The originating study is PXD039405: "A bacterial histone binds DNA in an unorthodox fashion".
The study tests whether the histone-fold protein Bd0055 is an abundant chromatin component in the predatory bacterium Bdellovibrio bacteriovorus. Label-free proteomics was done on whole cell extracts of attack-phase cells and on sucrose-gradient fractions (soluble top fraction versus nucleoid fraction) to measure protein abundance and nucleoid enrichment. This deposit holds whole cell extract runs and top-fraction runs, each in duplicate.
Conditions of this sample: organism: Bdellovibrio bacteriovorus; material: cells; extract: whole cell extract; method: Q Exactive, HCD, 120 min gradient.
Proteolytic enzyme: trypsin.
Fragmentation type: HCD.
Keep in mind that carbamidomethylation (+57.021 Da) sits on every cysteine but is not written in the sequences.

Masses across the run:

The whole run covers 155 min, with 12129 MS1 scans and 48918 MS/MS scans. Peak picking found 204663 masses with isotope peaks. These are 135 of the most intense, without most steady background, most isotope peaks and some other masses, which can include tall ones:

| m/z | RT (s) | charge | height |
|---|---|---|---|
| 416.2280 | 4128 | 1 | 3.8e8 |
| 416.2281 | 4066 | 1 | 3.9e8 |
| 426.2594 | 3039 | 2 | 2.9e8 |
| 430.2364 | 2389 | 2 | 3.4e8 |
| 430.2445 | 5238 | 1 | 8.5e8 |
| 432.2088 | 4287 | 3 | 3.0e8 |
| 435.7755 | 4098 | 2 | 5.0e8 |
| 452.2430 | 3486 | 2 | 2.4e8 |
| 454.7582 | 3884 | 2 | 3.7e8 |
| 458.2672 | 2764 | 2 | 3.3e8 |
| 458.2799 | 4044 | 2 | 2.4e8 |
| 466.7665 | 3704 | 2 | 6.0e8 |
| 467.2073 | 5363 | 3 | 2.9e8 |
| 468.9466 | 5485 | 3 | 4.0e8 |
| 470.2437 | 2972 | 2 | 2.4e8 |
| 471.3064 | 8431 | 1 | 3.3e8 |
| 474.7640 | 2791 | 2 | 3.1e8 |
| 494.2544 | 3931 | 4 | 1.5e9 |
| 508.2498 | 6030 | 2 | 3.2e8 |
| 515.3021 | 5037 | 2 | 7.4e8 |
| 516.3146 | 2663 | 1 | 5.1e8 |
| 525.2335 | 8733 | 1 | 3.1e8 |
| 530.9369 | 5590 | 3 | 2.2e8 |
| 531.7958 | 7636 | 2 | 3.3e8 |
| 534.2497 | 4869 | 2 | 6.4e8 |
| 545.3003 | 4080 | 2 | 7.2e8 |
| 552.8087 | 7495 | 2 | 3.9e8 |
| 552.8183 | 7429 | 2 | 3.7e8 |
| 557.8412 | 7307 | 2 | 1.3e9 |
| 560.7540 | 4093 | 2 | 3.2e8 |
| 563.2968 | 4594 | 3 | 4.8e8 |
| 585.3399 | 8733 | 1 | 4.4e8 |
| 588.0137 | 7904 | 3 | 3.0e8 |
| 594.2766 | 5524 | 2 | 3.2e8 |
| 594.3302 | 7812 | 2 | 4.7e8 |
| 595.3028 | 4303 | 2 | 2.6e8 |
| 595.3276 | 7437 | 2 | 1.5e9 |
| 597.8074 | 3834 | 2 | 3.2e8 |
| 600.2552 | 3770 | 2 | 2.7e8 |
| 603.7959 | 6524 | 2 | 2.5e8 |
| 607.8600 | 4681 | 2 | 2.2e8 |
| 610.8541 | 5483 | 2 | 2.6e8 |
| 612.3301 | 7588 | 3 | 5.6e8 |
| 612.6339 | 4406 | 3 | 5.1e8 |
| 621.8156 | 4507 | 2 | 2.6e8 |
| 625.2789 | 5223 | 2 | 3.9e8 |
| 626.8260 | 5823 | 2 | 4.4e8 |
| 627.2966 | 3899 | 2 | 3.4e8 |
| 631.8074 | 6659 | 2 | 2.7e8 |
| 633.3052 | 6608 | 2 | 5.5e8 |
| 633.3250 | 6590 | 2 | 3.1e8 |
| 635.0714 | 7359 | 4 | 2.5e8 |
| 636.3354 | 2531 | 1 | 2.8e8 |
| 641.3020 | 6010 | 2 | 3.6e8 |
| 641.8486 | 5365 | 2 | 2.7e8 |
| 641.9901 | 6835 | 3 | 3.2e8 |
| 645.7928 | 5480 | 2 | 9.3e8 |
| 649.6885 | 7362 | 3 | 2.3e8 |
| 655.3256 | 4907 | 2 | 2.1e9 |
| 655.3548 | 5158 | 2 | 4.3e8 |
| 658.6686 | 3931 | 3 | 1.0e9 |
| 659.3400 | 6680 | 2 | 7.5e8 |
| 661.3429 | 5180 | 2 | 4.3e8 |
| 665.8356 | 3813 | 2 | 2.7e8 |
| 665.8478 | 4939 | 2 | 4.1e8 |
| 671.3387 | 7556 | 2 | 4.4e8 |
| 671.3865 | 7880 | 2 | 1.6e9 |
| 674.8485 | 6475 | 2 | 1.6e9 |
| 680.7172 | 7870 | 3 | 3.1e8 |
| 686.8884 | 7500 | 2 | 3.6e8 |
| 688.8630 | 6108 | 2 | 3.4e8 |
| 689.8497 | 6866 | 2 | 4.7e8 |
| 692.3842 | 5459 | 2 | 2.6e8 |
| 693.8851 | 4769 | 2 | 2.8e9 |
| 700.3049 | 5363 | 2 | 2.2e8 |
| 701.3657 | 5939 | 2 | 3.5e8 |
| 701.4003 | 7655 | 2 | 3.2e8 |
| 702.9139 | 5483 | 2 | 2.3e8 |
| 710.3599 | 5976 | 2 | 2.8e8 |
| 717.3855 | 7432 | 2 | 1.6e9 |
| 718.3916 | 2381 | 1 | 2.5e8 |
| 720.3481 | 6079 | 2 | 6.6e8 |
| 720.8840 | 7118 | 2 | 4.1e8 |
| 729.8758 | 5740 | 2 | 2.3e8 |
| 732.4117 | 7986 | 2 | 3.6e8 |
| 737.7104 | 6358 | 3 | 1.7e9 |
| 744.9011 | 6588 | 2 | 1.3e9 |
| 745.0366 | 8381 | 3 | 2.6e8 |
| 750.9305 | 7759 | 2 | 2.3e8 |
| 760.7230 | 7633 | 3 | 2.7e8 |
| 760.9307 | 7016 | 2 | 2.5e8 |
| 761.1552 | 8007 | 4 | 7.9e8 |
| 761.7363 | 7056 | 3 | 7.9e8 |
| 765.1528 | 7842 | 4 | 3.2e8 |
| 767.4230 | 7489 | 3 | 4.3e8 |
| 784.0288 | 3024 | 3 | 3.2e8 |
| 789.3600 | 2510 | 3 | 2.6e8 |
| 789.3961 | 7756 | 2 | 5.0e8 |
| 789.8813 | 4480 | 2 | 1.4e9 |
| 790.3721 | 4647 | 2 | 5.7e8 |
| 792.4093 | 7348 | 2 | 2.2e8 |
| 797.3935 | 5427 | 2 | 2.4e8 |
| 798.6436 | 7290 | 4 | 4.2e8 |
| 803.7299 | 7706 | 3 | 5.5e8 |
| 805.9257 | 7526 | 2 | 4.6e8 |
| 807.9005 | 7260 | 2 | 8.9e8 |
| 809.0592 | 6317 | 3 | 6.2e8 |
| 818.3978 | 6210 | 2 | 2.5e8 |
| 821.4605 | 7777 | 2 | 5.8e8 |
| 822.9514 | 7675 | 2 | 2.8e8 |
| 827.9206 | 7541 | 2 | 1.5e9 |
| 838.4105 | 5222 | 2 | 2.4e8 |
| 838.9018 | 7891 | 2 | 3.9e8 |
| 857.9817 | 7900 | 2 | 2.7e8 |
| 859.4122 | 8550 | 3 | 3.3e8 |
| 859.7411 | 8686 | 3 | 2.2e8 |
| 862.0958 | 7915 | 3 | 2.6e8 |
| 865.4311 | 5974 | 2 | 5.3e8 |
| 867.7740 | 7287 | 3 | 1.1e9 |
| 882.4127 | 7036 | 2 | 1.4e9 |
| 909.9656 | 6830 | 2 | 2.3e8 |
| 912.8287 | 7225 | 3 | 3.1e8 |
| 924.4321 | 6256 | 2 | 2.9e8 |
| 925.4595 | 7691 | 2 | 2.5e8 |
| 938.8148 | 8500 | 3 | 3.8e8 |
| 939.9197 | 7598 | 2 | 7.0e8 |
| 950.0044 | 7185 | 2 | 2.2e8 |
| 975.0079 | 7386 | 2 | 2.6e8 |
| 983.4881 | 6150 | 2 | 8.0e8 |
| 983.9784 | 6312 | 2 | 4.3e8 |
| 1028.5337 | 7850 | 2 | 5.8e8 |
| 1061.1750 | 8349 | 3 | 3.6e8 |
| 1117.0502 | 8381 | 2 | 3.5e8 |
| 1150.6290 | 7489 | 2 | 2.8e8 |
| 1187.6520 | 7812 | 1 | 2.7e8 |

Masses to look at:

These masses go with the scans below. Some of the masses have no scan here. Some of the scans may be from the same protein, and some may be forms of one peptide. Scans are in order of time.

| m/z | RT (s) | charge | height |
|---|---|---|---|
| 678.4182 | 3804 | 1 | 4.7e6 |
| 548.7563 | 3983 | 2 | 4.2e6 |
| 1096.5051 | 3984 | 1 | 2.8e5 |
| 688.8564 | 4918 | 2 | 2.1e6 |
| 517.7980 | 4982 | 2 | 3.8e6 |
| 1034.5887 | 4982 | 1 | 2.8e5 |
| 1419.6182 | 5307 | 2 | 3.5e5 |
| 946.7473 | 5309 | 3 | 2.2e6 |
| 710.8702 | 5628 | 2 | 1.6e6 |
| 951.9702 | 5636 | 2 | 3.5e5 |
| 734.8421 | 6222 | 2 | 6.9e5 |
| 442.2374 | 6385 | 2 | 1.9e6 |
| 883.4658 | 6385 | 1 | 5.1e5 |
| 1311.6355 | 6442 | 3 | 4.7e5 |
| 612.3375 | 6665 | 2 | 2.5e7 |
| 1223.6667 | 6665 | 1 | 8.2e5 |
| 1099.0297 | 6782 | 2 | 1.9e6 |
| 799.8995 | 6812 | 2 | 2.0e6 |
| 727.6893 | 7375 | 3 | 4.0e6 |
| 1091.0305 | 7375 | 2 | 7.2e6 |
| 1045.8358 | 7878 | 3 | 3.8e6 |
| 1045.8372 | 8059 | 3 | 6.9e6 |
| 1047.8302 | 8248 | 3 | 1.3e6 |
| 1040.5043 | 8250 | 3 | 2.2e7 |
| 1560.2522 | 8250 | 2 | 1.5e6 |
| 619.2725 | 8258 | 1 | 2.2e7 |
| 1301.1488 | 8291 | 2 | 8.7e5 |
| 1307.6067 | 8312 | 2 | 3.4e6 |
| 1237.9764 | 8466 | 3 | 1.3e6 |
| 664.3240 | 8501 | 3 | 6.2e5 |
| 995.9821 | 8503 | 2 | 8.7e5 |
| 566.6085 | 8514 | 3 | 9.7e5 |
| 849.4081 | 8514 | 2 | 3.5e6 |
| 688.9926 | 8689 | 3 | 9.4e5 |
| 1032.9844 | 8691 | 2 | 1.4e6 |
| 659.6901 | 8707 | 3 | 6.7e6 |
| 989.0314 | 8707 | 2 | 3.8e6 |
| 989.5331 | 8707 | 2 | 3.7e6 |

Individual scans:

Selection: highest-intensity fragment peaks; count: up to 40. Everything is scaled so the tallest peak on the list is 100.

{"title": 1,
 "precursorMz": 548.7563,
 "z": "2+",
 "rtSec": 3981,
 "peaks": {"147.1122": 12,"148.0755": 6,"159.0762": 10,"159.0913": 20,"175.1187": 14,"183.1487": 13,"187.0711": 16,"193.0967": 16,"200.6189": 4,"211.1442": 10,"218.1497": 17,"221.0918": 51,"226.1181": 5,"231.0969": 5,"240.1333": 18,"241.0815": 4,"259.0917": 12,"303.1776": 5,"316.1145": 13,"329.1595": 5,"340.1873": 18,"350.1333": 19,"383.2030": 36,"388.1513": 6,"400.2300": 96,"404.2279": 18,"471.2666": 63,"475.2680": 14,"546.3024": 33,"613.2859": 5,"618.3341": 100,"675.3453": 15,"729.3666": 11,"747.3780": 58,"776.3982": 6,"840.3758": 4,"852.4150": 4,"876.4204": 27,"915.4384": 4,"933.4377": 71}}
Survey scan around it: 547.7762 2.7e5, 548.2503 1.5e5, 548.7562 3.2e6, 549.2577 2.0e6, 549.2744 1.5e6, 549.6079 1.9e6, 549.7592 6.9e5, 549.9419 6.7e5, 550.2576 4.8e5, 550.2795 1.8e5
First choice: YGEEFAPGAR, confident, 99%
Source protein: Porin domain-containing protein (Bd1015, Q6MP51)
Assignments:
159.0762,GE-CO internal
175.1187,y1
187.0711,GE internal
193.0967,a2
221.0918,b2
226.1181,APG internal
231.0969,EE-CO internal
241.0815,EE-H2O internal
259.0917,EE internal
303.1776,y3
316.1145,GEE internal
350.1333,b3
383.2030,y4-NH3
400.2300,y4
471.2666,y5
618.3341,y6
729.3666,y7-H2O
747.3780,y7
876.4204,y8
915.4384,y9-H2O
933.4377,y9
Apparently also in the isolation window: EKPLETGDTEAAWAK, charge 3, m/z 549.27; its peaks: y1 147.1122, y2 218.1497, y3 404.2279, y4 475.2680, y5 546.3024, y6 675.3453

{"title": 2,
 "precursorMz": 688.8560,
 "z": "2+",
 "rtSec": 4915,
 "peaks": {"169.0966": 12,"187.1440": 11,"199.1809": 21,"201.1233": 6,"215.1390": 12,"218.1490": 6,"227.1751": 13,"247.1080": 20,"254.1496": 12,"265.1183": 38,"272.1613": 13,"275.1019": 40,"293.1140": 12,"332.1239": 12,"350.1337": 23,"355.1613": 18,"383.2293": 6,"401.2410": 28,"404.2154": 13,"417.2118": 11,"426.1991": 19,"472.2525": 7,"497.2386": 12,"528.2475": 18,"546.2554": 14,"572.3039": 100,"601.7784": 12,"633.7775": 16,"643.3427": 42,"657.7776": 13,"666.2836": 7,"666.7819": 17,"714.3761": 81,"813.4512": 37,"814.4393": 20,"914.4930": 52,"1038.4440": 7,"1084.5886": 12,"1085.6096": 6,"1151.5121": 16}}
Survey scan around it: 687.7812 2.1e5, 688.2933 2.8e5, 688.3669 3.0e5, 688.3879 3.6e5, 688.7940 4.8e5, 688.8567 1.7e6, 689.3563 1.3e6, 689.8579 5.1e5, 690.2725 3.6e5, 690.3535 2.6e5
First choice: EYGLTVAAPAGEAK, confident, 99%
Source protein: Uncharacterized protein (Bd3023, Q6MIX2)
Assignments:
169.0966,AP internal
187.1440,LT-CO internal
201.1233,y2-NH3
215.1390,LT internal
218.1490,y2
254.1496,GLT-H2O internal
265.1183,a2
272.1613,GLT internal
275.1019,b2-H2O
293.1140,b2
332.1239,b3-H2O
350.1337,b3
355.1613,PAGE internal
404.2154,y4
426.1991,PAGEA internal
546.2554,b5-H2O
572.3039,y6
643.3427,y7
714.3761,y8
813.4512,y9
914.4930,y10
1084.5886,y12

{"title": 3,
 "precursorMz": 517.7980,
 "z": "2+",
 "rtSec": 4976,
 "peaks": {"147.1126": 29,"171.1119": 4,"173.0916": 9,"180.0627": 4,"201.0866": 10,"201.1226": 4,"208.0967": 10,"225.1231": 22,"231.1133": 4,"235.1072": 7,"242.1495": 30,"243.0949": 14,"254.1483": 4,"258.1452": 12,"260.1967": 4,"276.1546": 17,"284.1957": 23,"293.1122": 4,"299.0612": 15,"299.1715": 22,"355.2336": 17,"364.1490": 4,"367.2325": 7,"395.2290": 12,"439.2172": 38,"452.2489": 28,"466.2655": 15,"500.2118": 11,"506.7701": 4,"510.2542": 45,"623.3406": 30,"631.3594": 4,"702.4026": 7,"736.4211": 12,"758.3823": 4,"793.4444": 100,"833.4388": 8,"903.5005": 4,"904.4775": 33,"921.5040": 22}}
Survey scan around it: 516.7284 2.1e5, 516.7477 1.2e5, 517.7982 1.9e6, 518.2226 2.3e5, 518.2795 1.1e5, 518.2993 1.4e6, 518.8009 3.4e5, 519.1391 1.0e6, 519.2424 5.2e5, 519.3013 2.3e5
First choice: IQGLLAYEK, confident, 99%
Source protein: Porin domain-containing protein (Bd1015, Q6MP51)
Assignments:
147.1126,y1
171.1119,GL internal
225.1231,b2-NH3
235.1072,AY internal
242.1495,b2
258.1452,y2-H2O
276.1546,y2
284.1957,GLL internal
293.1122,YE internal
299.1715,b3
355.2336,GLLA internal
364.1490,AYE internal
395.2290,b4-NH3
439.2172,y3
452.2489,y8-H2O^2+
510.2542,y4
623.3406,y5
736.4211,y6
793.4444,y7
903.5005,y8-H2O
904.4775,y8-NH3
921.5040,y8

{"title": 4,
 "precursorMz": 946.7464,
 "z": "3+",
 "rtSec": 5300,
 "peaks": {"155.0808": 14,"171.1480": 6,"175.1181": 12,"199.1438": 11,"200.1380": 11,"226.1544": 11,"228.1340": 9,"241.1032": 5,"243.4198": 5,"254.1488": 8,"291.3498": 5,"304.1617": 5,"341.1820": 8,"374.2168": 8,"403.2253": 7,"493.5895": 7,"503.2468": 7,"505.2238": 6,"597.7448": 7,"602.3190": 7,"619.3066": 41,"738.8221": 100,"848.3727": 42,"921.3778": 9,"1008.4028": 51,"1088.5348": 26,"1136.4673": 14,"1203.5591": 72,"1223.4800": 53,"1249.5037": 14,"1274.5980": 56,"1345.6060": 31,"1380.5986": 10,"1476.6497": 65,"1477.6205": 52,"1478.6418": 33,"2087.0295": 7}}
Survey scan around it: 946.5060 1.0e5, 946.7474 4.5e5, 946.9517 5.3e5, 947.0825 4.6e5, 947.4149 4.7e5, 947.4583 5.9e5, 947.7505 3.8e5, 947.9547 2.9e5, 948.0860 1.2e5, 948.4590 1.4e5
First choice: NLTTGGNCTGASDIPGVSQCGGDSEVER, probable, 90%
Source protein: Outer membrane protein beta-barrel domain-containing protein (Bd3180, Q6MIH7)
Assignments:
155.0808,PG internal
175.1181,y1
200.1380,a2
228.1340,b2
254.1488,PGV internal
304.1617,y2
341.1820,PGVS internal
403.2253,y3
619.3066,y5
738.8221,y14^2+
848.3727,y8
1008.4028,y9
1136.4673,y10
1223.4800,y11
1249.5037,b13
1476.6497,y14

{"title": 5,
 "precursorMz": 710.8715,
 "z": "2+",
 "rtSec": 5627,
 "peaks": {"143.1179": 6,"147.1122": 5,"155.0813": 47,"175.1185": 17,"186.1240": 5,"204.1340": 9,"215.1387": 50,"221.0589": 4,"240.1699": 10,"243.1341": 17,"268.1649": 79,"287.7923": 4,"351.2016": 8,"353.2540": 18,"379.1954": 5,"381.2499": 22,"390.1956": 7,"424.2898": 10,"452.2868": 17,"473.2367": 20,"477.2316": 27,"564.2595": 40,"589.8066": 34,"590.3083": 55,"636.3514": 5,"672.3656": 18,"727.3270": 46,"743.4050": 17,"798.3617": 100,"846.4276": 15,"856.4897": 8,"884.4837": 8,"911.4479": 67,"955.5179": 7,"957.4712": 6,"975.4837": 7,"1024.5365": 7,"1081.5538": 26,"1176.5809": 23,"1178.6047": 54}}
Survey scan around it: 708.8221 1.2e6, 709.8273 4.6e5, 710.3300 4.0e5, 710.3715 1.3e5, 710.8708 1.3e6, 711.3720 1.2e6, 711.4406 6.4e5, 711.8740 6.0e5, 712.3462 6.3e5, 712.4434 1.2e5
First choice: IEPGLLAYSSGEGK, confident, 99%
Source protein: Uncharacterized protein (Bd3023, Q6MIX2)
Assignments:
147.1122,y1
155.0813,PG internal
186.1240,y2-H2O
204.1340,y2
215.1387,a2
243.1341,b2
268.1649,PGL internal
379.1954,b4-H2O
381.2499,PGLL internal
390.1956,y4
452.2868,PGLLA internal
477.2316,y5
564.2595,y6
589.8066,y12^2+
727.3270,y7
798.3617,y8
911.4479,y9
1024.5365,y10
1081.5538,y11
1178.6047,y12

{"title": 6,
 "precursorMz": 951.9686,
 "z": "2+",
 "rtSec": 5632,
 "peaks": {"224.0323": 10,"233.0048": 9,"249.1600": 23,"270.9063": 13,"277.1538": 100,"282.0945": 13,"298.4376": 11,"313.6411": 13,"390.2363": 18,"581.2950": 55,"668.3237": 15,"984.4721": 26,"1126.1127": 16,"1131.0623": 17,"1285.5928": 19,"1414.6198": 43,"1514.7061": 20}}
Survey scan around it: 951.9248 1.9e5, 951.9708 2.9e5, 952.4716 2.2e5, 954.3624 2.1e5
First choice: YLIVESDVNTTSPSYSK, probable, 90%
Source protein: Predicted exporter of the RND superfamily (Bd1992, Q6MLL5)
Assignments:
249.1600,a2
277.1538,b2
390.2363,b3
581.2950,y5
668.3237,y6
984.4721,y9
1285.5928,y12
1414.6198,y13

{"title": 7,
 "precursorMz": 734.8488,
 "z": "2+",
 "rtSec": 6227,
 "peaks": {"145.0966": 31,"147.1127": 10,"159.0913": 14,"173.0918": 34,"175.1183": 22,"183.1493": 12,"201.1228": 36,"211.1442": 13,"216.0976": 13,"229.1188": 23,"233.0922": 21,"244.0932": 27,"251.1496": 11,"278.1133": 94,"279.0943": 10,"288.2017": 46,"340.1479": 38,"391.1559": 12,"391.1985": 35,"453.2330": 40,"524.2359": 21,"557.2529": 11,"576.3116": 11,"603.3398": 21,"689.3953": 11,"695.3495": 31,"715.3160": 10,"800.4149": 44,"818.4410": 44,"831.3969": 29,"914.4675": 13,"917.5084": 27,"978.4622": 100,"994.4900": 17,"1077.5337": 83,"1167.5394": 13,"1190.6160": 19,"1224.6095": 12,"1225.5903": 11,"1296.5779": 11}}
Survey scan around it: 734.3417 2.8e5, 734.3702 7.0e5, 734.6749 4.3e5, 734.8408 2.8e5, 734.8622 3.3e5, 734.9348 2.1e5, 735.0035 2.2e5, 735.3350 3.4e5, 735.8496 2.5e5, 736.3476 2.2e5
First choice: NEFCVEISVNTR picked at isotope +1, probable, 90%
Source protein: Ribosome-associated protein Y (PSrp-1, Q6MPK4)
Assignments:
175.1183,y1
216.0976,a2
244.0932,b2
391.1559,b3
576.3116,y5
689.3953,y6
800.4149,y7-H2O
818.4410,y7
917.5084,y8
1077.5337,y9
1224.6095,y10

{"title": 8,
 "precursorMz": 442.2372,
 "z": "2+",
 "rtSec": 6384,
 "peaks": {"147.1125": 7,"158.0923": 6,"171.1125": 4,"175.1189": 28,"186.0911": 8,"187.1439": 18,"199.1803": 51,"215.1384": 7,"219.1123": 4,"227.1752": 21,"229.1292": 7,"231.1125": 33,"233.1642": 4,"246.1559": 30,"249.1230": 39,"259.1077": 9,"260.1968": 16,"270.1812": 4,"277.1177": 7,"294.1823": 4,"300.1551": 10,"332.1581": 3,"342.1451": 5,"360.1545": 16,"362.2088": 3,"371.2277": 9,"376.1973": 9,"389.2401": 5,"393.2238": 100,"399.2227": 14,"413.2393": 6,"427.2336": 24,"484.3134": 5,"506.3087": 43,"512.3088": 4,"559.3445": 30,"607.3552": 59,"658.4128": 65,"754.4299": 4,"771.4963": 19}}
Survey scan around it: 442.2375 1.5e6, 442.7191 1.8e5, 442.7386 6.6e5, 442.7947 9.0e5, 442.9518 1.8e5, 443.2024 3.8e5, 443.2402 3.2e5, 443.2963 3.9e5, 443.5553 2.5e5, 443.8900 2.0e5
First choice: EFTLFAR, confident, 99%
Source protein: Porin domain-containing protein (Bd1015, Q6MP51)
Assignments:
158.0923,y1-NH3
175.1189,y1
187.1439,TL-CO internal
215.1384,TL internal
219.1123,FA internal
229.1292,y2-NH3
246.1559,y2
249.1230,a2
259.1077,b2-H2O
277.1177,b2
360.1545,b3-H2O
362.2088,FTL internal
376.1973,y3-NH3
393.2238,y3
506.3087,y4
607.3552,y5
754.4299,y6

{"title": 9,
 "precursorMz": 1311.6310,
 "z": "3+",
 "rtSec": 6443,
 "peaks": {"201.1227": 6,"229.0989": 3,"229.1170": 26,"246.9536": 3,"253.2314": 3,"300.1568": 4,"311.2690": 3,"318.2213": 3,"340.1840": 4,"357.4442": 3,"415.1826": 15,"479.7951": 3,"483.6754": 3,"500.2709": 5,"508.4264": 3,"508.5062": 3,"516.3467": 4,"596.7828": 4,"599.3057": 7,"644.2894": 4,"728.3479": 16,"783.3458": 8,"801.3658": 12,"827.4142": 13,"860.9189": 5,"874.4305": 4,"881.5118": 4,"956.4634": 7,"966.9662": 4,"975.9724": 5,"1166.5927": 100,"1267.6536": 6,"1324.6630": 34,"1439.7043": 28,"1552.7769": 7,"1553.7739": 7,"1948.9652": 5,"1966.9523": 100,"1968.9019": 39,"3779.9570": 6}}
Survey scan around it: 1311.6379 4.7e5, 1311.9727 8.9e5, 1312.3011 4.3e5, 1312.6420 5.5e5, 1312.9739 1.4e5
First choice: not identified

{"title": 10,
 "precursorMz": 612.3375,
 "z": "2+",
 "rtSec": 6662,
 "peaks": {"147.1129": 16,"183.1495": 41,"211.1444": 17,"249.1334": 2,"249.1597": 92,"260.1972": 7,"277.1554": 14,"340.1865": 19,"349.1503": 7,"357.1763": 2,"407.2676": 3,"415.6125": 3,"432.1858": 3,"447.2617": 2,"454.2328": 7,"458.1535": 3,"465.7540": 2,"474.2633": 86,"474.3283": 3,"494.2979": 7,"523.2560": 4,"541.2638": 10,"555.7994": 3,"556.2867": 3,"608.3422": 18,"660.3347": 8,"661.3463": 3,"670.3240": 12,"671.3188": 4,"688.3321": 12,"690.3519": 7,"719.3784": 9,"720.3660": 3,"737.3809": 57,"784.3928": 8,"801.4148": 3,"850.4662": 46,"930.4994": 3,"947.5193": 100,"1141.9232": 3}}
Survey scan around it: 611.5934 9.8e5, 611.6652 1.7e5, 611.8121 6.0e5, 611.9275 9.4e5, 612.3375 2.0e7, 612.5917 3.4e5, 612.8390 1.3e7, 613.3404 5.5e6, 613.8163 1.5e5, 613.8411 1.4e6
First choice: IYPLENSFIK, probable, 90%; alternatively LYPLENSFIK, unlikely, 10%
Leucine and isoleucine cannot be told apart here.
Source protein: Outer membrane protein beta-barrel domain-containing protein (Bd3180, Q6MIH7)
Assignments for the first candidate:
147.1129,y1
183.1495,PL-CO internal
211.1444,PL internal
249.1597,a2
260.1972,y2
277.1554,b2
340.1865,PLE internal
349.1503,NSF internal
357.1763,LEN internal
407.2676,y3
454.2328,PLEN internal
465.7540,y8-NH3^2+
474.2633,y8^2+
494.2979,y4
541.2638,PLENS internal
555.7994,y9^2+
608.3422,y5
688.3321,PLENSF internal
719.3784,y6-H2O
737.3809,y6
850.4662,y7
930.4994,y8-NH3
947.5193,y8

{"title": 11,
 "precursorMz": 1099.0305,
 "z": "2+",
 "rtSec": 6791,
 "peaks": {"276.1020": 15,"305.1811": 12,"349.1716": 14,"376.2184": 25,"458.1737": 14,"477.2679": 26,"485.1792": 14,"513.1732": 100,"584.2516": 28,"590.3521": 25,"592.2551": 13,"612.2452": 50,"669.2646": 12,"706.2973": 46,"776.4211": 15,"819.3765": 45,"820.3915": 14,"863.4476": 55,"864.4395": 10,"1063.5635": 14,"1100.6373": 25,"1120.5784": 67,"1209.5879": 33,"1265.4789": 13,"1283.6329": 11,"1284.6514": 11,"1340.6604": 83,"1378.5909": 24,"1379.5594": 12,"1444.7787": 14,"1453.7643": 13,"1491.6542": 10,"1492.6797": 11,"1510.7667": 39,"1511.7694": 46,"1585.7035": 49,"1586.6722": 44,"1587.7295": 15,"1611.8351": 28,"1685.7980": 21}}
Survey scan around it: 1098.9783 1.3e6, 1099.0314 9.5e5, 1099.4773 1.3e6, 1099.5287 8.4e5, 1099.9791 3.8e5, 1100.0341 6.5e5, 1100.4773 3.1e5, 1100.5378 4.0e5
First choice: FYM[+15.9949]QTGLGYGSLSGEITAGTK, confident, 99%
Source protein: Outer membrane protein beta-barrel domain-containing protein (Bd3180, Q6MIH7)
Assignments:
305.1811,y3
376.2184,y4
458.1737,b3
477.2679,y5
590.3521,y6
669.2646,b5-H2O
776.4211,y8
863.4476,y9
1063.5635,y11
1120.5784,y12
1283.6329,y13
1340.6604,y14
1453.7643,y15
1510.7667,y16
1511.7694,y16 13C
1611.8351,y17
Apparently also in the isolation window: DM[+15.9949]EHVGGFDNFILNQDDSK, charge 2, m/z 1098.98; its peaks: y3 349.1716, y5 592.2551, y6 706.2973, b13 1491.6542

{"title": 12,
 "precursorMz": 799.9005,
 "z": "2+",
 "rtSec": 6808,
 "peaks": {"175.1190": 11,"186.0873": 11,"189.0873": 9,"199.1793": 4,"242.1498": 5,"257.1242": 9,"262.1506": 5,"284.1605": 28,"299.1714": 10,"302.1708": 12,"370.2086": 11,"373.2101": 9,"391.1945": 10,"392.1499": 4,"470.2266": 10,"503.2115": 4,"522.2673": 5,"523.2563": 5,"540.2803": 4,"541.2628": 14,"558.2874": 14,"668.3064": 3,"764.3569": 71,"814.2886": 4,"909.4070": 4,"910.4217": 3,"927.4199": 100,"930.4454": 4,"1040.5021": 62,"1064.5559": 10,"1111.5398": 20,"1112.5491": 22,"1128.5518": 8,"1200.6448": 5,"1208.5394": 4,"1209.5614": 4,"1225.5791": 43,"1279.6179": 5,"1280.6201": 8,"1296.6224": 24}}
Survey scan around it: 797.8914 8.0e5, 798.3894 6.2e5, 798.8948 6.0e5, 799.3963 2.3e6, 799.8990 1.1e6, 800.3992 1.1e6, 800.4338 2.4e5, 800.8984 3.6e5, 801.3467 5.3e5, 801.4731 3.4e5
First choice: STIANAIYPFEESR picked at isotope +1, confident, 99%
Source protein: Uncharacterized protein (Bd3023, Q6MIX2)
Assignments:
175.1190,y1
186.0873,AN internal
189.0873,b2
257.1242,ANA internal
262.1506,y2
284.1605,b3-H2O
299.1714,IAN internal
302.1708,b3
370.2086,IANA internal
373.2101,b4
391.1945,y3
470.2266,b5-NH3
503.2115,y4-NH3
540.2803,b6-H2O
541.2628,b6-NH3
558.2874,b6
764.3569,y6
909.4070,y7-H2O
927.4199,y7
1040.5021,y8
1111.5398,y9
1112.5491,y9 13C
1225.5791,y10
1296.6224,y11

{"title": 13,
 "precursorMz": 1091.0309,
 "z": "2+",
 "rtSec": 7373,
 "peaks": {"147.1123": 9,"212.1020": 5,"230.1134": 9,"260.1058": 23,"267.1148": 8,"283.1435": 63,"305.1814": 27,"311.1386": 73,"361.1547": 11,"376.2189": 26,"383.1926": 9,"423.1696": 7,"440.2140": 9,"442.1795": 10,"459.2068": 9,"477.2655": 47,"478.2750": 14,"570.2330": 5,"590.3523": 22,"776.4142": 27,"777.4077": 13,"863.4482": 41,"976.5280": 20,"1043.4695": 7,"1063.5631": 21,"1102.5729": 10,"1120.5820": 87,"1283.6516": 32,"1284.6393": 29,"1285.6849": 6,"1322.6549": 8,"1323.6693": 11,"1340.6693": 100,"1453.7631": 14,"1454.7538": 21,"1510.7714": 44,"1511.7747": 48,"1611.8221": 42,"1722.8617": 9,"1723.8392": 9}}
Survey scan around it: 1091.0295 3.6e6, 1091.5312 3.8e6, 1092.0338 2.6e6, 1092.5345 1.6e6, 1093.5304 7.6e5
Against scan 11, this peptide measures about 16.00 Da lighter. Shared peaks include that scan's y9, y11, y12, y13, y14, y15, y16 and y17. Shifted by that mass: that scan's b3 to 442.1795.
First choice: FYMQTGLGYGSLSGEITAGTK, confident, 99%
Source protein: Outer membrane protein beta-barrel domain-containing protein (Bd3180, Q6MIH7)
Assignments:
147.1123,y1
212.1020,QT-H2O internal
230.1134,QT internal
260.1058,MQ internal
283.1435,a2
305.1814,y3
311.1386,b2
361.1547,MQT internal
376.2189,y4
423.1696,YMQ internal
442.1795,b3
477.2655,y5
570.2330,b4
590.3523,y6
776.4142,y8
863.4482,y9
976.5280,y10
1043.4695,b9-H2O
1063.5631,y11
1102.5729,y12-H2O
1120.5820,y12
1283.6516,y13
1322.6549,y14-H2O
1323.6693,y14-H2O 13C
1340.6693,y14
1453.7631,y15
1454.7538,y15 13C
1510.7714,y16
1511.7747,y16 13C
1611.8221,y17
1722.8617,y18-NH3

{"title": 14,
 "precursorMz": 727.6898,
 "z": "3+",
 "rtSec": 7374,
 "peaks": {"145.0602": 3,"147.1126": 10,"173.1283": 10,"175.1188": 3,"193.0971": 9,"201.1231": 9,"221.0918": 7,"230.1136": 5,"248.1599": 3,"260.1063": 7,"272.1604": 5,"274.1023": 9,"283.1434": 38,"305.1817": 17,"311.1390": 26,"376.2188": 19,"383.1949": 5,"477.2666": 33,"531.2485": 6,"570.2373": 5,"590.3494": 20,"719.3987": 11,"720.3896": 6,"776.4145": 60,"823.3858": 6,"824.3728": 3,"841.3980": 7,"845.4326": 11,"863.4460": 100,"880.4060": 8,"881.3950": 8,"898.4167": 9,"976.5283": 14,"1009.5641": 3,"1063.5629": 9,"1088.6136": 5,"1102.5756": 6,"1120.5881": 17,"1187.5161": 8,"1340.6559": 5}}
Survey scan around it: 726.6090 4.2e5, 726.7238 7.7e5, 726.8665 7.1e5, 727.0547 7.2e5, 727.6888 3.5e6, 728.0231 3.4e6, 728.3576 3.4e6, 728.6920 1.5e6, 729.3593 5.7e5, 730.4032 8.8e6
The same neutral mass as scan 13, at another charge and at about the same time. Recurring here: scan 13's y4, y5, y6, y8, y9, y10, y11 and y12.
First choice: FYMQTGLGYGSLSGEITAGTK, confident, 99%
Source protein: Outer membrane protein beta-barrel domain-containing protein (Bd3180, Q6MIH7)
Assignments:
145.0602,GS internal
147.1126,y1
173.1283,SL-CO internal
193.0971,GY-CO internal
201.1231,SL internal
221.0918,GY internal
230.1136,QT internal
248.1599,y2
260.1063,MQ internal
272.1604,TGL internal
274.1023,SGE internal
283.1434,a2
305.1817,y3
311.1390,b2
376.2188,y4
477.2666,y5
570.2373,b4
590.3494,y6
719.3987,y7
776.4145,y8
823.3858,b7-H2O
841.3980,b7
845.4326,y9-H2O
863.4460,y9
880.4060,b8-H2O
898.4167,b8
976.5283,y10
1063.5629,y11
1102.5756,y12-H2O
1120.5881,y12
1187.5161,b11-H2O

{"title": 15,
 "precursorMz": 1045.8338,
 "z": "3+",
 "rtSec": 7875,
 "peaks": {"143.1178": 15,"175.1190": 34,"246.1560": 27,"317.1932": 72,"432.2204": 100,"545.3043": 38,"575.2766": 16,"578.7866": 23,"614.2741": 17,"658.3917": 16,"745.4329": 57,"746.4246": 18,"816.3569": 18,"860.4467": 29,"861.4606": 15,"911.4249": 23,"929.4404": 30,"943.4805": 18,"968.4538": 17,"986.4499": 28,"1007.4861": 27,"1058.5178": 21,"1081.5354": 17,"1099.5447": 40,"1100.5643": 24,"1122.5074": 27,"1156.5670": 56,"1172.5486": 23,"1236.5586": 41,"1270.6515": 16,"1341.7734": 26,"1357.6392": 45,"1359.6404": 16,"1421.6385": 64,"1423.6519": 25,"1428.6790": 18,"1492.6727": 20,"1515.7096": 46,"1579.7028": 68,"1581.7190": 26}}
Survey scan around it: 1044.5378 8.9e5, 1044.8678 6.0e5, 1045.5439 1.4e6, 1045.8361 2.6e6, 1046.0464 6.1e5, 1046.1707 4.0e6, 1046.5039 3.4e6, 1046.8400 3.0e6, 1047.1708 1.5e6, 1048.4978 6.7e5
First choice: GPSLSGDMALGIGISTVSAGQNDM[+15.9949]DSLIDAAR, confident, 99%
Source protein: Outer membrane protein beta-barrel domain-containing protein (Bd3180, Q6MIH7)
Assignments:
175.1190,y1
246.1560,y2
317.1932,y3
432.2204,y4
545.3043,y5
614.2741,b7
658.3917,y6
816.3569,b9
860.4467,y8
911.4249,b10-H2O
929.4404,b10
943.4805,y9-CH4SO
968.4538,b11-H2O
1007.4861,y9
1058.5178,y10-CH4SO
1081.5354,b12-H2O
1099.5447,b12
1122.5074,y10
1156.5670,b13
1172.5486,y11-CH4SO
1236.5586,y11
1357.6392,y13-CH4SO
1421.6385,y13
1428.6790,y14-CH4SO
1492.6727,y14
1515.7096,y15-CH4SO
1579.7028,y15

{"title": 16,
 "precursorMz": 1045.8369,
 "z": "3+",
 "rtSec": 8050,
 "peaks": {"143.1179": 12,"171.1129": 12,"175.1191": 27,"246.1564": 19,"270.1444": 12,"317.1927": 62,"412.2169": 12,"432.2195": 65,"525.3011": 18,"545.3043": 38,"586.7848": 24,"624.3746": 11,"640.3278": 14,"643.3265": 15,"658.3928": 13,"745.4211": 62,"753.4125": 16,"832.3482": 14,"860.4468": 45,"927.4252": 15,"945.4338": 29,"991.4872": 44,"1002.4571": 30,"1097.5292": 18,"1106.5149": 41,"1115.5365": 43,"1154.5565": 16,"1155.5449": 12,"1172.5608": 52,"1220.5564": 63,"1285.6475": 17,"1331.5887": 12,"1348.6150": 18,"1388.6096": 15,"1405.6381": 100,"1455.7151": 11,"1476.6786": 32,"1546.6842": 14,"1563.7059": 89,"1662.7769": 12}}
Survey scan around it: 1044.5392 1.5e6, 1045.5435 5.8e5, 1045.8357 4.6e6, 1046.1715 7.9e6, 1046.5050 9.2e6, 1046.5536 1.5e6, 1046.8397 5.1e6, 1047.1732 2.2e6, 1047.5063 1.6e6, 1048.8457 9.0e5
Same precursor as scan 15, but 3 min later. A modification may sit on another residue here, which would move the fragments between the two sites. Shared peaks include that scan's y1, y2, y3, y4, y5, y6 and y8.
First choice: GPSLSGDM[+15.9949]ALGIGISTVSAGQNDMDSLIDAAR, confident, 98%
Source protein: Outer membrane protein beta-barrel domain-containing protein (Bd3180, Q6MIH7)
Assignments:
143.1179,LG-CO internal
171.1129,LG internal
175.1191,y1
246.1564,y2
317.1927,y3
432.2195,y4
545.3043,y5
658.3928,y6
745.4211,y7
832.3482,b9
860.4468,y8
927.4252,b10-H2O
945.4338,b10
991.4872,y9
1002.4571,b11
1097.5292,b12-H2O
1106.5149,y10
1115.5365,b12
1154.5565,b13-H2O
1172.5608,b13
1220.5564,y11
1285.6475,b14
1331.5887,y12-NH3
1348.6150,y12
1388.6096,y13-NH3
1405.6381,y13
1455.7151,b16-H2O
1476.6786,y14
1546.6842,y15-NH3
1563.7059,y15
1662.7769,y16

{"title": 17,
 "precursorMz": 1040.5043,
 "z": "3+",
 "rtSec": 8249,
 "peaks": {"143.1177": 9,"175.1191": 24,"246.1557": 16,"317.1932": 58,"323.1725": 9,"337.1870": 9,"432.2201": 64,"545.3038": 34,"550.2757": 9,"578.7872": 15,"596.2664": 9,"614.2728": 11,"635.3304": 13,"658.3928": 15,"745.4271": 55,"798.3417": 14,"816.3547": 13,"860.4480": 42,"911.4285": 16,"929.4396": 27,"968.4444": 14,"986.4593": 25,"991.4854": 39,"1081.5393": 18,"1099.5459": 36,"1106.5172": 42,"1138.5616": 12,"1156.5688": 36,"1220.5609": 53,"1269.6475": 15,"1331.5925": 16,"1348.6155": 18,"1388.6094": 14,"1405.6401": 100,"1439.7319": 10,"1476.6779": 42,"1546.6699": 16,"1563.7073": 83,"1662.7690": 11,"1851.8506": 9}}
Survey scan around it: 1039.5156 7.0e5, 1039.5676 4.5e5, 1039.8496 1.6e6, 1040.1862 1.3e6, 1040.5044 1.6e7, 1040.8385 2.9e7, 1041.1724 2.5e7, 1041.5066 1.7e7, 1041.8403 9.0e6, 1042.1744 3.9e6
Against scan 15, the neutral mass is about 15.99 Da lighter. The peaks in common include that scan's b13, y1, y2, y3, y4, y5, y6 and y8. Moved by the same mass: that scan's y9 to 991.4854, y10 to 1106.5172, y11 to 1220.5609, y13 to 1405.6401, y14 to 1476.6779.
First choice: GPSLSGDMALGIGISTVSAGQNDMDSLIDAAR, confident, 99%
Source protein: Outer membrane protein beta-barrel domain-containing protein (Bd3180, Q6MIH7)
Assignments:
175.1191,y1
246.1557,y2
317.1932,y3
337.1870,b4-H2O
432.2201,y4
545.3038,y5
596.2664,b7-H2O
614.2728,b7
658.3928,y6
745.4271,y7
798.3417,b9-H2O
816.3547,b9
860.4480,y8
911.4285,b10-H2O
929.4396,b10
968.4444,b11-H2O
986.4593,b11
991.4854,y9
1081.5393,b12-H2O
1099.5459,b12
1106.5172,y10
1138.5616,b13-H2O
1156.5688,b13
1220.5609,y11
1269.6475,b14
1331.5925,y12-NH3
1348.6155,y12
1388.6094,y13-NH3
1405.6401,y13
1439.7319,b16-H2O
1476.6779,y14
1546.6699,y15-NH3
1563.7073,y15
1662.7690,y16

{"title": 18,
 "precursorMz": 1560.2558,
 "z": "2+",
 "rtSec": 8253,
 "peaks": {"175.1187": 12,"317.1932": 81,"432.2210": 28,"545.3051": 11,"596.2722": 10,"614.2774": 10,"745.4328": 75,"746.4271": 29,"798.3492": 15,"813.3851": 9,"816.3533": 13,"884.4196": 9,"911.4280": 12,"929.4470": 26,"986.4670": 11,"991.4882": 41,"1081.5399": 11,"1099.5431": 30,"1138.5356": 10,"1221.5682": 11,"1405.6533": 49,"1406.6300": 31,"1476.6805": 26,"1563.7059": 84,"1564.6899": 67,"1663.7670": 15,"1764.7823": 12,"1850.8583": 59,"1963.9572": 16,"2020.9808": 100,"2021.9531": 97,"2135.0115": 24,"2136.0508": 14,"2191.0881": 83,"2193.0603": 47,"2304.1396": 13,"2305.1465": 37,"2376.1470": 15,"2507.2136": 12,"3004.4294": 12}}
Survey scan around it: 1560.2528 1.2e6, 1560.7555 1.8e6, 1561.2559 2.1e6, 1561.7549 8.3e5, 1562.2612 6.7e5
Same neutral mass as scan 17, at another charge and at about the same time. Recurring here: that scan's y3, y4, y5, y7, y9, y13, y14 and y15.
First choice: GPSLSGDMALGIGISTVSAGQNDMDSLIDAAR, confident, 99%
Source protein: Outer membrane protein beta-barrel domain-containing protein (Bd3180, Q6MIH7)
Assignments:
175.1187,y1
317.1932,y3
432.2210,y4
545.3051,y5
596.2722,b7-H2O
614.2774,b7
745.4328,y7
798.3492,b9-H2O
816.3533,b9
911.4280,b10-H2O
929.4470,b10
986.4670,b11
991.4882,y9
1081.5399,b12-H2O
1099.5431,b12
1138.5356,b13-H2O
1405.6533,y13
1476.6805,y14
1563.7059,y15
1850.8583,y18
1963.9572,y19
2020.9808,y20
2191.0881,y22
2304.1396,y23

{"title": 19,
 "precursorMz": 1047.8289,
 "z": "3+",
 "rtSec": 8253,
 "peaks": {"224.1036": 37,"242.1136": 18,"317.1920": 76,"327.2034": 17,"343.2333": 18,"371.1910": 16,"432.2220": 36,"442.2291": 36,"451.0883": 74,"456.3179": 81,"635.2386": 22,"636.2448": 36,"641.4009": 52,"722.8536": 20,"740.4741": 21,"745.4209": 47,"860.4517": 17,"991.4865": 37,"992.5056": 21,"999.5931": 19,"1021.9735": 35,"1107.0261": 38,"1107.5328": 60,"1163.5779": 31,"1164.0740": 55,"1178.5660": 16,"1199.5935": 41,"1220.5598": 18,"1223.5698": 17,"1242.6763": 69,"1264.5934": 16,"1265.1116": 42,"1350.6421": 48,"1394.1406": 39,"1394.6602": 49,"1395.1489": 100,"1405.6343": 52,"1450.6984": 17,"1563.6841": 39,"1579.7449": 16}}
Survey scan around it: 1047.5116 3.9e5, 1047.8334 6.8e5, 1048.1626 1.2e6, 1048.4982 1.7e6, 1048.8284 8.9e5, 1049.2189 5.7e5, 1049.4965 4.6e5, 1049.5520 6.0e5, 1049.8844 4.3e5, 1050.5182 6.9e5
First choice: no peptide assigned

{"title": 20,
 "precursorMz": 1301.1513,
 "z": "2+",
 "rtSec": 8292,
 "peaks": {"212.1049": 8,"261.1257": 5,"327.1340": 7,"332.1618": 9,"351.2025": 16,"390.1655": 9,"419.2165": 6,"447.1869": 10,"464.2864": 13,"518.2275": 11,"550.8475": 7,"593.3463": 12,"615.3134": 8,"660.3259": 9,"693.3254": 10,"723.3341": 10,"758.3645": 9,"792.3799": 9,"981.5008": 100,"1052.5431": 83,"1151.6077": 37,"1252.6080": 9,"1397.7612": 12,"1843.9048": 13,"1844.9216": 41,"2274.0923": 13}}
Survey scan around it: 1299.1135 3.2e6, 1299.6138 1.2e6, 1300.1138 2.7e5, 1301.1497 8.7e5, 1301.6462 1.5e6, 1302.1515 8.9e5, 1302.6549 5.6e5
First choice: LSVDAGTNPFSDFVVAPYEQIGFK, probable, 90%
Source protein: Uncharacterized protein (Bd3023, Q6MIX2)
Assignments:
212.1049,NP internal
332.1618,PFS internal
351.2025,y3
390.1655,PYE internal
447.1869,PFSD internal
464.2864,y4
518.2275,PYEQ internal
693.3254,PFSDFV internal
758.3645,b8
981.5008,y8
1052.5431,y9
1151.6077,y10
1397.7612,y12
1843.9048,y16

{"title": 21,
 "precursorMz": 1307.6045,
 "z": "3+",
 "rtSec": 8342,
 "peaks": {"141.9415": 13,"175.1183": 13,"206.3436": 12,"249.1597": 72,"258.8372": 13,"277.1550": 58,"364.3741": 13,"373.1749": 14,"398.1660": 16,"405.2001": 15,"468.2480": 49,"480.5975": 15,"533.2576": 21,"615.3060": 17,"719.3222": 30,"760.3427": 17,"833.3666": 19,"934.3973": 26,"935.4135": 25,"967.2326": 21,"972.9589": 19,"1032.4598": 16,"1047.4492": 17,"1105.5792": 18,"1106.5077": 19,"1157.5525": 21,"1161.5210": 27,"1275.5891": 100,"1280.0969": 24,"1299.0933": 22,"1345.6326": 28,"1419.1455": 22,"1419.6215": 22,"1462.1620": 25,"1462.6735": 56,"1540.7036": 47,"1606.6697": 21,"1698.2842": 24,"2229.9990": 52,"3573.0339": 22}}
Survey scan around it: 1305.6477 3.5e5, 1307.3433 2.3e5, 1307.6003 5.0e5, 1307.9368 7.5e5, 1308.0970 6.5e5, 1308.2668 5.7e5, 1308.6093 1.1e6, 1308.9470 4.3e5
First choice: YLSYSDLGVSFMSQLPHDYGEWALNLTNGEGAEEK, probable, 90%
Source protein: Porin domain-containing protein (Bd1015, Q6MP51)
Assignments:
249.1597,a2
277.1550,b2
373.1749,SDLG internal
405.2001,y3
533.2576,y5
719.3222,y7
833.3666,y8
934.3973,y9
1106.5077,y20-H2O^2+
1161.5210,y11
1462.1620,y26^2+
1462.6735,y26^2+ 13C
2229.9990,y20

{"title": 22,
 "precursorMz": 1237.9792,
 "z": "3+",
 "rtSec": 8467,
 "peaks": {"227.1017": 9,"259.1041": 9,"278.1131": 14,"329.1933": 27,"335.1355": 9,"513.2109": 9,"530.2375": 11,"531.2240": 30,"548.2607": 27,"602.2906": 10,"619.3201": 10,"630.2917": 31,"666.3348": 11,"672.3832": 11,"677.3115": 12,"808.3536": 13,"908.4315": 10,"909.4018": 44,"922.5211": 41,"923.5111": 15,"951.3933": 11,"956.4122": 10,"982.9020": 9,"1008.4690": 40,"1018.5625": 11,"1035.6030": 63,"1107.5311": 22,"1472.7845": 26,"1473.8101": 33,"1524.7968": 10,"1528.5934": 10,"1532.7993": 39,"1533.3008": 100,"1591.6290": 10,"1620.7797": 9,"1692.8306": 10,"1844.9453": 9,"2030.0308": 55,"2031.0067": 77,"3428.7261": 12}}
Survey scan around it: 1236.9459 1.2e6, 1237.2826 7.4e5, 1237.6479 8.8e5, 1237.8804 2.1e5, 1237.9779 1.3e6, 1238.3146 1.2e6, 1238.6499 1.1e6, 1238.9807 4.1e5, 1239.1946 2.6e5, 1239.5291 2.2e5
First choice: GNSAFAVPSLFLNLHIPLQEDNLLVVTMEGSEQK picked at isotope +1, likely, 70%; alternatively GNSAFAVPSLFLNLHIPLQEDN[+0.9840]LLVVTMEGSEQK, unlikely, 15%
Either deamidation, or the instrument picked a heavier isotope.
Source protein: Porin domain-containing protein (Bd1015, Q6MP51)
Assignments for the first candidate:
259.1041,b3
530.2375,b6-H2O
531.2240,b6-NH3
630.2917,b7-NH3
677.3115,y6
808.3536,y7
909.4018,y8
1008.4690,y9
1107.5311,y10
1532.7993,y27^2+
1533.3008,y27^2+ 13C
2030.0308,y18

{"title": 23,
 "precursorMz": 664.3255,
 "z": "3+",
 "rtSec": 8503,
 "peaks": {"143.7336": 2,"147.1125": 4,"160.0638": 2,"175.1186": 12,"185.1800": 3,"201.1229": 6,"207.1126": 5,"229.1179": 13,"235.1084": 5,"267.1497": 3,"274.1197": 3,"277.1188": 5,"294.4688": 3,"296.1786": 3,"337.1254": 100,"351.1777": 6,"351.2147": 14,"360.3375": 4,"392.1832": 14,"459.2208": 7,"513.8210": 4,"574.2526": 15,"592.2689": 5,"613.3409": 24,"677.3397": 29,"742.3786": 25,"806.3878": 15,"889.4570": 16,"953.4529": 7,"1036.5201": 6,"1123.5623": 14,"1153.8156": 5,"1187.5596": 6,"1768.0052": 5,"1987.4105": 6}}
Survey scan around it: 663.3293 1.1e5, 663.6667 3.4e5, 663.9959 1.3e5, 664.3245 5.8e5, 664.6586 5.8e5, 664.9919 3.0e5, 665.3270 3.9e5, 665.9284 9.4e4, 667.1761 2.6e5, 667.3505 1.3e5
First choice: EAYLDLVSFFEGM[+15.9949]NALR, probable, 90%
Source protein: Porin domain-containing protein (Bd1015, Q6MP51)
Assignments:
175.1186,y1
392.1832,YLD internal
459.2208,b4-H2O
574.2526,b5-H2O
592.2689,b5
613.3409,y6-CH4SO
677.3397,y6
806.3878,y7
889.4570,y8-CH4SO
953.4529,y8
1036.5201,y9-CH4SO
1123.5623,y10-CH4SO
1187.5596,y10

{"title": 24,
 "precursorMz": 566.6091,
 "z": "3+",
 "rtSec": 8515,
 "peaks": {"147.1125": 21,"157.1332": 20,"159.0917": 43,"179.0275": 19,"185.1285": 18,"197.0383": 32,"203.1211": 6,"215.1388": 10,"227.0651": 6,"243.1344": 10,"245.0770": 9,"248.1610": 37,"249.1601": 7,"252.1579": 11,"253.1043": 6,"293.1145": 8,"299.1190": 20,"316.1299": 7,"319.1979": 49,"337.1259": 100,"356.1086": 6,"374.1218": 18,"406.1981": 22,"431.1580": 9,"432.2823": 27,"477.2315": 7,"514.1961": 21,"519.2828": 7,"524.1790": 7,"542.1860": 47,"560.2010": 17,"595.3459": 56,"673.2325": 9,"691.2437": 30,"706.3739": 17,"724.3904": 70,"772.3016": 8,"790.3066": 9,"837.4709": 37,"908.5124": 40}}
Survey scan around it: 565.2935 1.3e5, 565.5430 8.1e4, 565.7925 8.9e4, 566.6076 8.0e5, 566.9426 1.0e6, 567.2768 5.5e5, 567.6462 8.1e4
First choice: EDEWMVALEYLATK, confident, 99%
Source protein: Porin domain-containing protein (Bd1015, Q6MP51)
Assignments:
147.1125,y1
157.1332,AL-CO internal
159.0917,W immonium
185.1285,AL internal
215.1388,LE-CO internal
227.0651,b2-H2O
243.1344,LE internal
245.0770,b2
248.1610,y2
293.1145,EY internal
316.1299,EW internal
319.1979,y3
356.1086,b3-H2O
374.1218,b3
406.1981,LEY internal
431.1580,DEW internal
432.2823,y4
477.2315,ALEY internal
519.2828,LEYL internal
542.1860,b4-H2O
560.2010,b4
595.3459,y5
673.2325,b5-H2O
691.2437,b5
706.3739,y6-H2O
724.3904,y6
772.3016,b6-H2O
790.3066,b6
837.4709,y7
908.5124,y8

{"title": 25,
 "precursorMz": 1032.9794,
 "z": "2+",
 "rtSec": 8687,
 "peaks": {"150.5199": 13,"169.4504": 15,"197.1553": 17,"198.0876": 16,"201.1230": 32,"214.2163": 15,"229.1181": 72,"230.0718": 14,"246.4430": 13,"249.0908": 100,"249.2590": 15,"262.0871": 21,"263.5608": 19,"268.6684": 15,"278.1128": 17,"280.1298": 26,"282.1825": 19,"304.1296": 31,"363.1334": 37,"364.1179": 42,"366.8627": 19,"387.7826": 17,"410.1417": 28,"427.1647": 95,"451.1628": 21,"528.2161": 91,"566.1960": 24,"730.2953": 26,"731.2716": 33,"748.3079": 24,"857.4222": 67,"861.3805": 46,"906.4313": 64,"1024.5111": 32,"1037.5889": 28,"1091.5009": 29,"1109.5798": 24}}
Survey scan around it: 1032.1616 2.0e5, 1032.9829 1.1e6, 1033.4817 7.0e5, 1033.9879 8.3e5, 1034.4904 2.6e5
First choice: DLATTM[+15.9949]SGIQGLIGYTM[+15.9949]NF, probable, 90%
Source protein: Outer membrane protein beta-barrel domain-containing protein (Bd3180, Q6MIH7)
Assignments:
201.1230,a2
229.1181,b2
249.0908,TM[+15.9949] internal
262.0871,M[+15.9949]N internal
280.1298,y2
363.1334,TM[+15.9949]N internal
410.1417,y3-NH3
427.1647,y3
528.2161,y4
730.2953,y6-H2O
731.2716,y6-NH3
748.3079,y6
861.3805,y7
906.4313,b9
1091.5009,b11

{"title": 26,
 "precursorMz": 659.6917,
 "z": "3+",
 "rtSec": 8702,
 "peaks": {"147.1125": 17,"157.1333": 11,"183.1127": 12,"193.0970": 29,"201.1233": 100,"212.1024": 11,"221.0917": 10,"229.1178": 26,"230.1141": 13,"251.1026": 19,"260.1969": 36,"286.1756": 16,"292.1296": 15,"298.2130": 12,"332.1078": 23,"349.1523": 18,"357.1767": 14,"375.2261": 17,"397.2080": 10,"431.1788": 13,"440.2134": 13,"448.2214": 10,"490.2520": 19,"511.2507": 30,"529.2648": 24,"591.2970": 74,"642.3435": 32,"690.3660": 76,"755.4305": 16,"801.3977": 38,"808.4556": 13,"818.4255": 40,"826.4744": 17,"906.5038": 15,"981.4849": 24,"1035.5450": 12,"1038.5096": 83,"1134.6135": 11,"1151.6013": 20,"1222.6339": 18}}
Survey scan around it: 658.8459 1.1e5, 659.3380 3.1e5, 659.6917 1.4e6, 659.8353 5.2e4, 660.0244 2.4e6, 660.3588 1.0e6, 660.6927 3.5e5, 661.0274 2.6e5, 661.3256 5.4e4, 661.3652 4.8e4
First choice: DLQTAILALGYQVTDDIK, confident, 99%
Source protein: Porin domain-containing protein (Bd1015, Q6MP51)
Assignments:
147.1125,y1
193.0970,GY-CO internal
201.1233,a2
212.1024,QT-H2O internal
221.0917,GY internal
229.1178,b2
230.1141,QT internal
260.1969,y2
286.1756,TAI internal
292.1296,YQ internal
298.2130,AIL internal
332.1078,TDD internal
349.1523,GYQ internal
357.1767,b3
375.2261,y3
431.1788,VTDD internal
440.2134,b4-H2O
448.2214,GYQV internal
490.2520,y4
511.2507,b5-H2O
529.2648,b5
591.2970,y5
642.3435,b6
690.3660,y6
755.4305,b7
801.3977,y7-NH3
808.4556,b8-H2O
818.4255,y7
826.4744,b8
981.4849,y8
1038.5096,y9
1151.6013,y10
1222.6339,y11

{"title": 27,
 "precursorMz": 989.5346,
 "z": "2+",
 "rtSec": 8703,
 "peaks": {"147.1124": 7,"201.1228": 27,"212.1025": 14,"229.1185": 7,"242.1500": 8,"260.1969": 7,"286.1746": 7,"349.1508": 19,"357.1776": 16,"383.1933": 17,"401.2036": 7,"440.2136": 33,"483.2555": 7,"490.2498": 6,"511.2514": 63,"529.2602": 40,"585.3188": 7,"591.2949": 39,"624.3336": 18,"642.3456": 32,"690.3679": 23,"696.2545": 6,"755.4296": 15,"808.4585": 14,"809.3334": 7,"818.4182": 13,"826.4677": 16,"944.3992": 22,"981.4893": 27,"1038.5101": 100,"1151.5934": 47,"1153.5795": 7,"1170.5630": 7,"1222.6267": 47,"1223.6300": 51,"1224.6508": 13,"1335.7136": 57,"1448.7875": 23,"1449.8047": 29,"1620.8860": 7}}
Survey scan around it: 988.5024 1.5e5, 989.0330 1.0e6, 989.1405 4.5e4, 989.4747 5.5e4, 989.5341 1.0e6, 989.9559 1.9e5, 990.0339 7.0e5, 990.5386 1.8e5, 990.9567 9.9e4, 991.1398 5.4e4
First choice: DLQTAILALGYQVTDDIK picked at isotope +1, confident, 99%
Source protein: Porin domain-containing protein (Bd1015, Q6MP51)
Assignments:
147.1124,y1
201.1228,a2
229.1185,b2
242.1500,LQ internal
260.1969,y2
286.1746,TAI internal
349.1508,GYQ internal
357.1776,b3
440.2136,b4-H2O
490.2498,y4
511.2514,b5-H2O
529.2602,b5
591.2949,y5
624.3336,b6-H2O
642.3456,b6
690.3679,y6
755.4296,b7
808.4585,b8-H2O
818.4182,y7
826.4677,b8
981.4893,y8
1038.5101,y9
1151.5934,y10
1222.6267,y11
1223.6300,y11 13C
1335.7136,y12
1448.7875,y13
1620.8860,y15

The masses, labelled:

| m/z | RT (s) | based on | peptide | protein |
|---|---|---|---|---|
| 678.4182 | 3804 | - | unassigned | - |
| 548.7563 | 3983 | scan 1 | YGEEFAPGAR | Porin domain-containing protein (Q6MP51) |
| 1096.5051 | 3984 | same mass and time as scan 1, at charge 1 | YGEEFAPGAR | Porin domain-containing protein (Q6MP51) |
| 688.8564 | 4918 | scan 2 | EYGLTVAAPAGEAK | Uncharacterized protein (Q6MIX2) |
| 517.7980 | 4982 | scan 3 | IQGLLAYEK | Porin domain-containing protein (Q6MP51) |
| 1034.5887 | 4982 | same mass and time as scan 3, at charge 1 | IQGLLAYEK | Porin domain-containing protein (Q6MP51) |
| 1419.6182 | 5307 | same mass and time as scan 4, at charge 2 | NLTTGGNCTGASDIPGVSQCGGDSEVER | Outer membrane protein beta-barrel domain-containing protein (Q6MIH7) |
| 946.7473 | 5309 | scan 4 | NLTTGGNCTGASDIPGVSQCGGDSEVER | Outer membrane protein beta-barrel domain-containing protein (Q6MIH7) |
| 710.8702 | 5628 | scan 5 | IEPGLLAYSSGEGK | Uncharacterized protein (Q6MIX2) |
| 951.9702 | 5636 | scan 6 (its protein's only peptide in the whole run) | YLIVESDVNTTSPSYSK | Predicted exporter of the RND superfamily (Q6MLL5) (rests on one peptide) |
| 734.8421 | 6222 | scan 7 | NEFCVEISVNTR picked at isotope +1 | PSrp-1 |
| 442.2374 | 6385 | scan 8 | EFTLFAR | Porin domain-containing protein (Q6MP51) |
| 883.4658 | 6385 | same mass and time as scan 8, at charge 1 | EFTLFAR | Porin domain-containing protein (Q6MP51) |
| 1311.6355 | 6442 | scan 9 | unassigned | - |
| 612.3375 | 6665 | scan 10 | IYPLENSFIK | Outer membrane protein beta-barrel domain-containing protein (Q6MIH7) |
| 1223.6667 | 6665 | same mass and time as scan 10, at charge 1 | IYPLENSFIK | Outer membrane protein beta-barrel domain-containing protein (Q6MIH7) |
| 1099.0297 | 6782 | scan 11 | FYM[+15.9949]QTGLGYGSLSGEITAGTK | Outer membrane protein beta-barrel domain-containing protein (Q6MIH7) |
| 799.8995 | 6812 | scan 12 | STIANAIYPFEESR picked at isotope +1 | Uncharacterized protein (Q6MIX2) |
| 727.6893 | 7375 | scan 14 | FYMQTGLGYGSLSGEITAGTK | Outer membrane protein beta-barrel domain-containing protein (Q6MIH7) |
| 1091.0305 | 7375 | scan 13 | FYMQTGLGYGSLSGEITAGTK | Outer membrane protein beta-barrel domain-containing protein (Q6MIH7) |
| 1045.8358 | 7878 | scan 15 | GPSLSGDMALGIGISTVSAGQNDM[+15.9949]DSLIDAAR | Outer membrane protein beta-barrel domain-containing protein (Q6MIH7) |
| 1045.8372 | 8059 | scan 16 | GPSLSGDM[+15.9949]ALGIGISTVSAGQNDMDSLIDAAR | Outer membrane protein beta-barrel domain-containing protein (Q6MIH7) |
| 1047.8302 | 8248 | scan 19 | unassigned | - |
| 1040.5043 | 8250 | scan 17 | GPSLSGDMALGIGISTVSAGQNDMDSLIDAAR | Outer membrane protein beta-barrel domain-containing protein (Q6MIH7) |
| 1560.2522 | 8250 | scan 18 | GPSLSGDMALGIGISTVSAGQNDMDSLIDAAR | Outer membrane protein beta-barrel domain-containing protein (Q6MIH7) |
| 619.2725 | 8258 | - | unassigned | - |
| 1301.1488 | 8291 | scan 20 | LSVDAGTNPFSDFVVAPYEQIGFK | Uncharacterized protein (Q6MIX2) |
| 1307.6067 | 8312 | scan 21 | YLSYSDLGVSFMSQLPHDYGEWALNLTNGEGAEEK | Porin domain-containing protein (Q6MP51) |
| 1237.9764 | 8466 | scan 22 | GNSAFAVPSLFLNLHIPLQEDNLLVVTMEGSEQK picked at isotope +1 (uncertain) | Porin domain-containing protein (Q6MP51) |
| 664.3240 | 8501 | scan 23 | EAYLDLVSFFEGM[+15.9949]NALR | Porin domain-containing protein (Q6MP51) |
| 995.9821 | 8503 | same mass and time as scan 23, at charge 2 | EAYLDLVSFFEGM[+15.9949]NALR | Porin domain-containing protein (Q6MP51) |
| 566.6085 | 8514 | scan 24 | EDEWMVALEYLATK | Porin domain-containing protein (Q6MP51) |
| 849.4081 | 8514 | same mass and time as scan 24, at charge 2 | EDEWMVALEYLATK | Porin domain-containing protein (Q6MP51) |
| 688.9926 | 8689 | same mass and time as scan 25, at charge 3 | DLATTM[+15.9949]SGIQGLIGYTM[+15.9949]NF | Outer membrane protein beta-barrel domain-containing protein (Q6MIH7) |
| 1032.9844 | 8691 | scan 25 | DLATTM[+15.9949]SGIQGLIGYTM[+15.9949]NF | Outer membrane protein beta-barrel domain-containing protein (Q6MIH7) |
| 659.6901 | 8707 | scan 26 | DLQTAILALGYQVTDDIK | Porin domain-containing protein (Q6MP51) |
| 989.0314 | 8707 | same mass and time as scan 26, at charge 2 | DLQTAILALGYQVTDDIK | Porin domain-containing protein (Q6MP51) |
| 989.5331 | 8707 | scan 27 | DLQTAILALGYQVTDDIK picked at isotope +1 | Porin domain-containing protein (Q6MP51) |

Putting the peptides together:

- Scans 1, 3, 8, 21, 22, 23, 24, 26 and 27: 8 peptides of Porin domain-containing protein (Bd1015, Q6MP51). These scans cover residues 48-81, 94-110, 144-178, 185-191, 222-244, 305-322 and 332-341 of its 354 residues.
- Scans 2, 5, 12 and 20: 4 peptides of Uncharacterized protein (Bd3023, Q6MIX2). These scans cover residues 99-112, 228-241, 260-283 and 348-361 of its 407 residues.
- Scans 4, 10, 11, 13, 14, 15, 16, 17, 18 and 25: 5 peptides of Outer membrane protein beta-barrel domain-containing protein (Bd3180, Q6MIH7). These scans cover residues 34-65, 132-162, 203-230 and 234-252 of its 252 residues.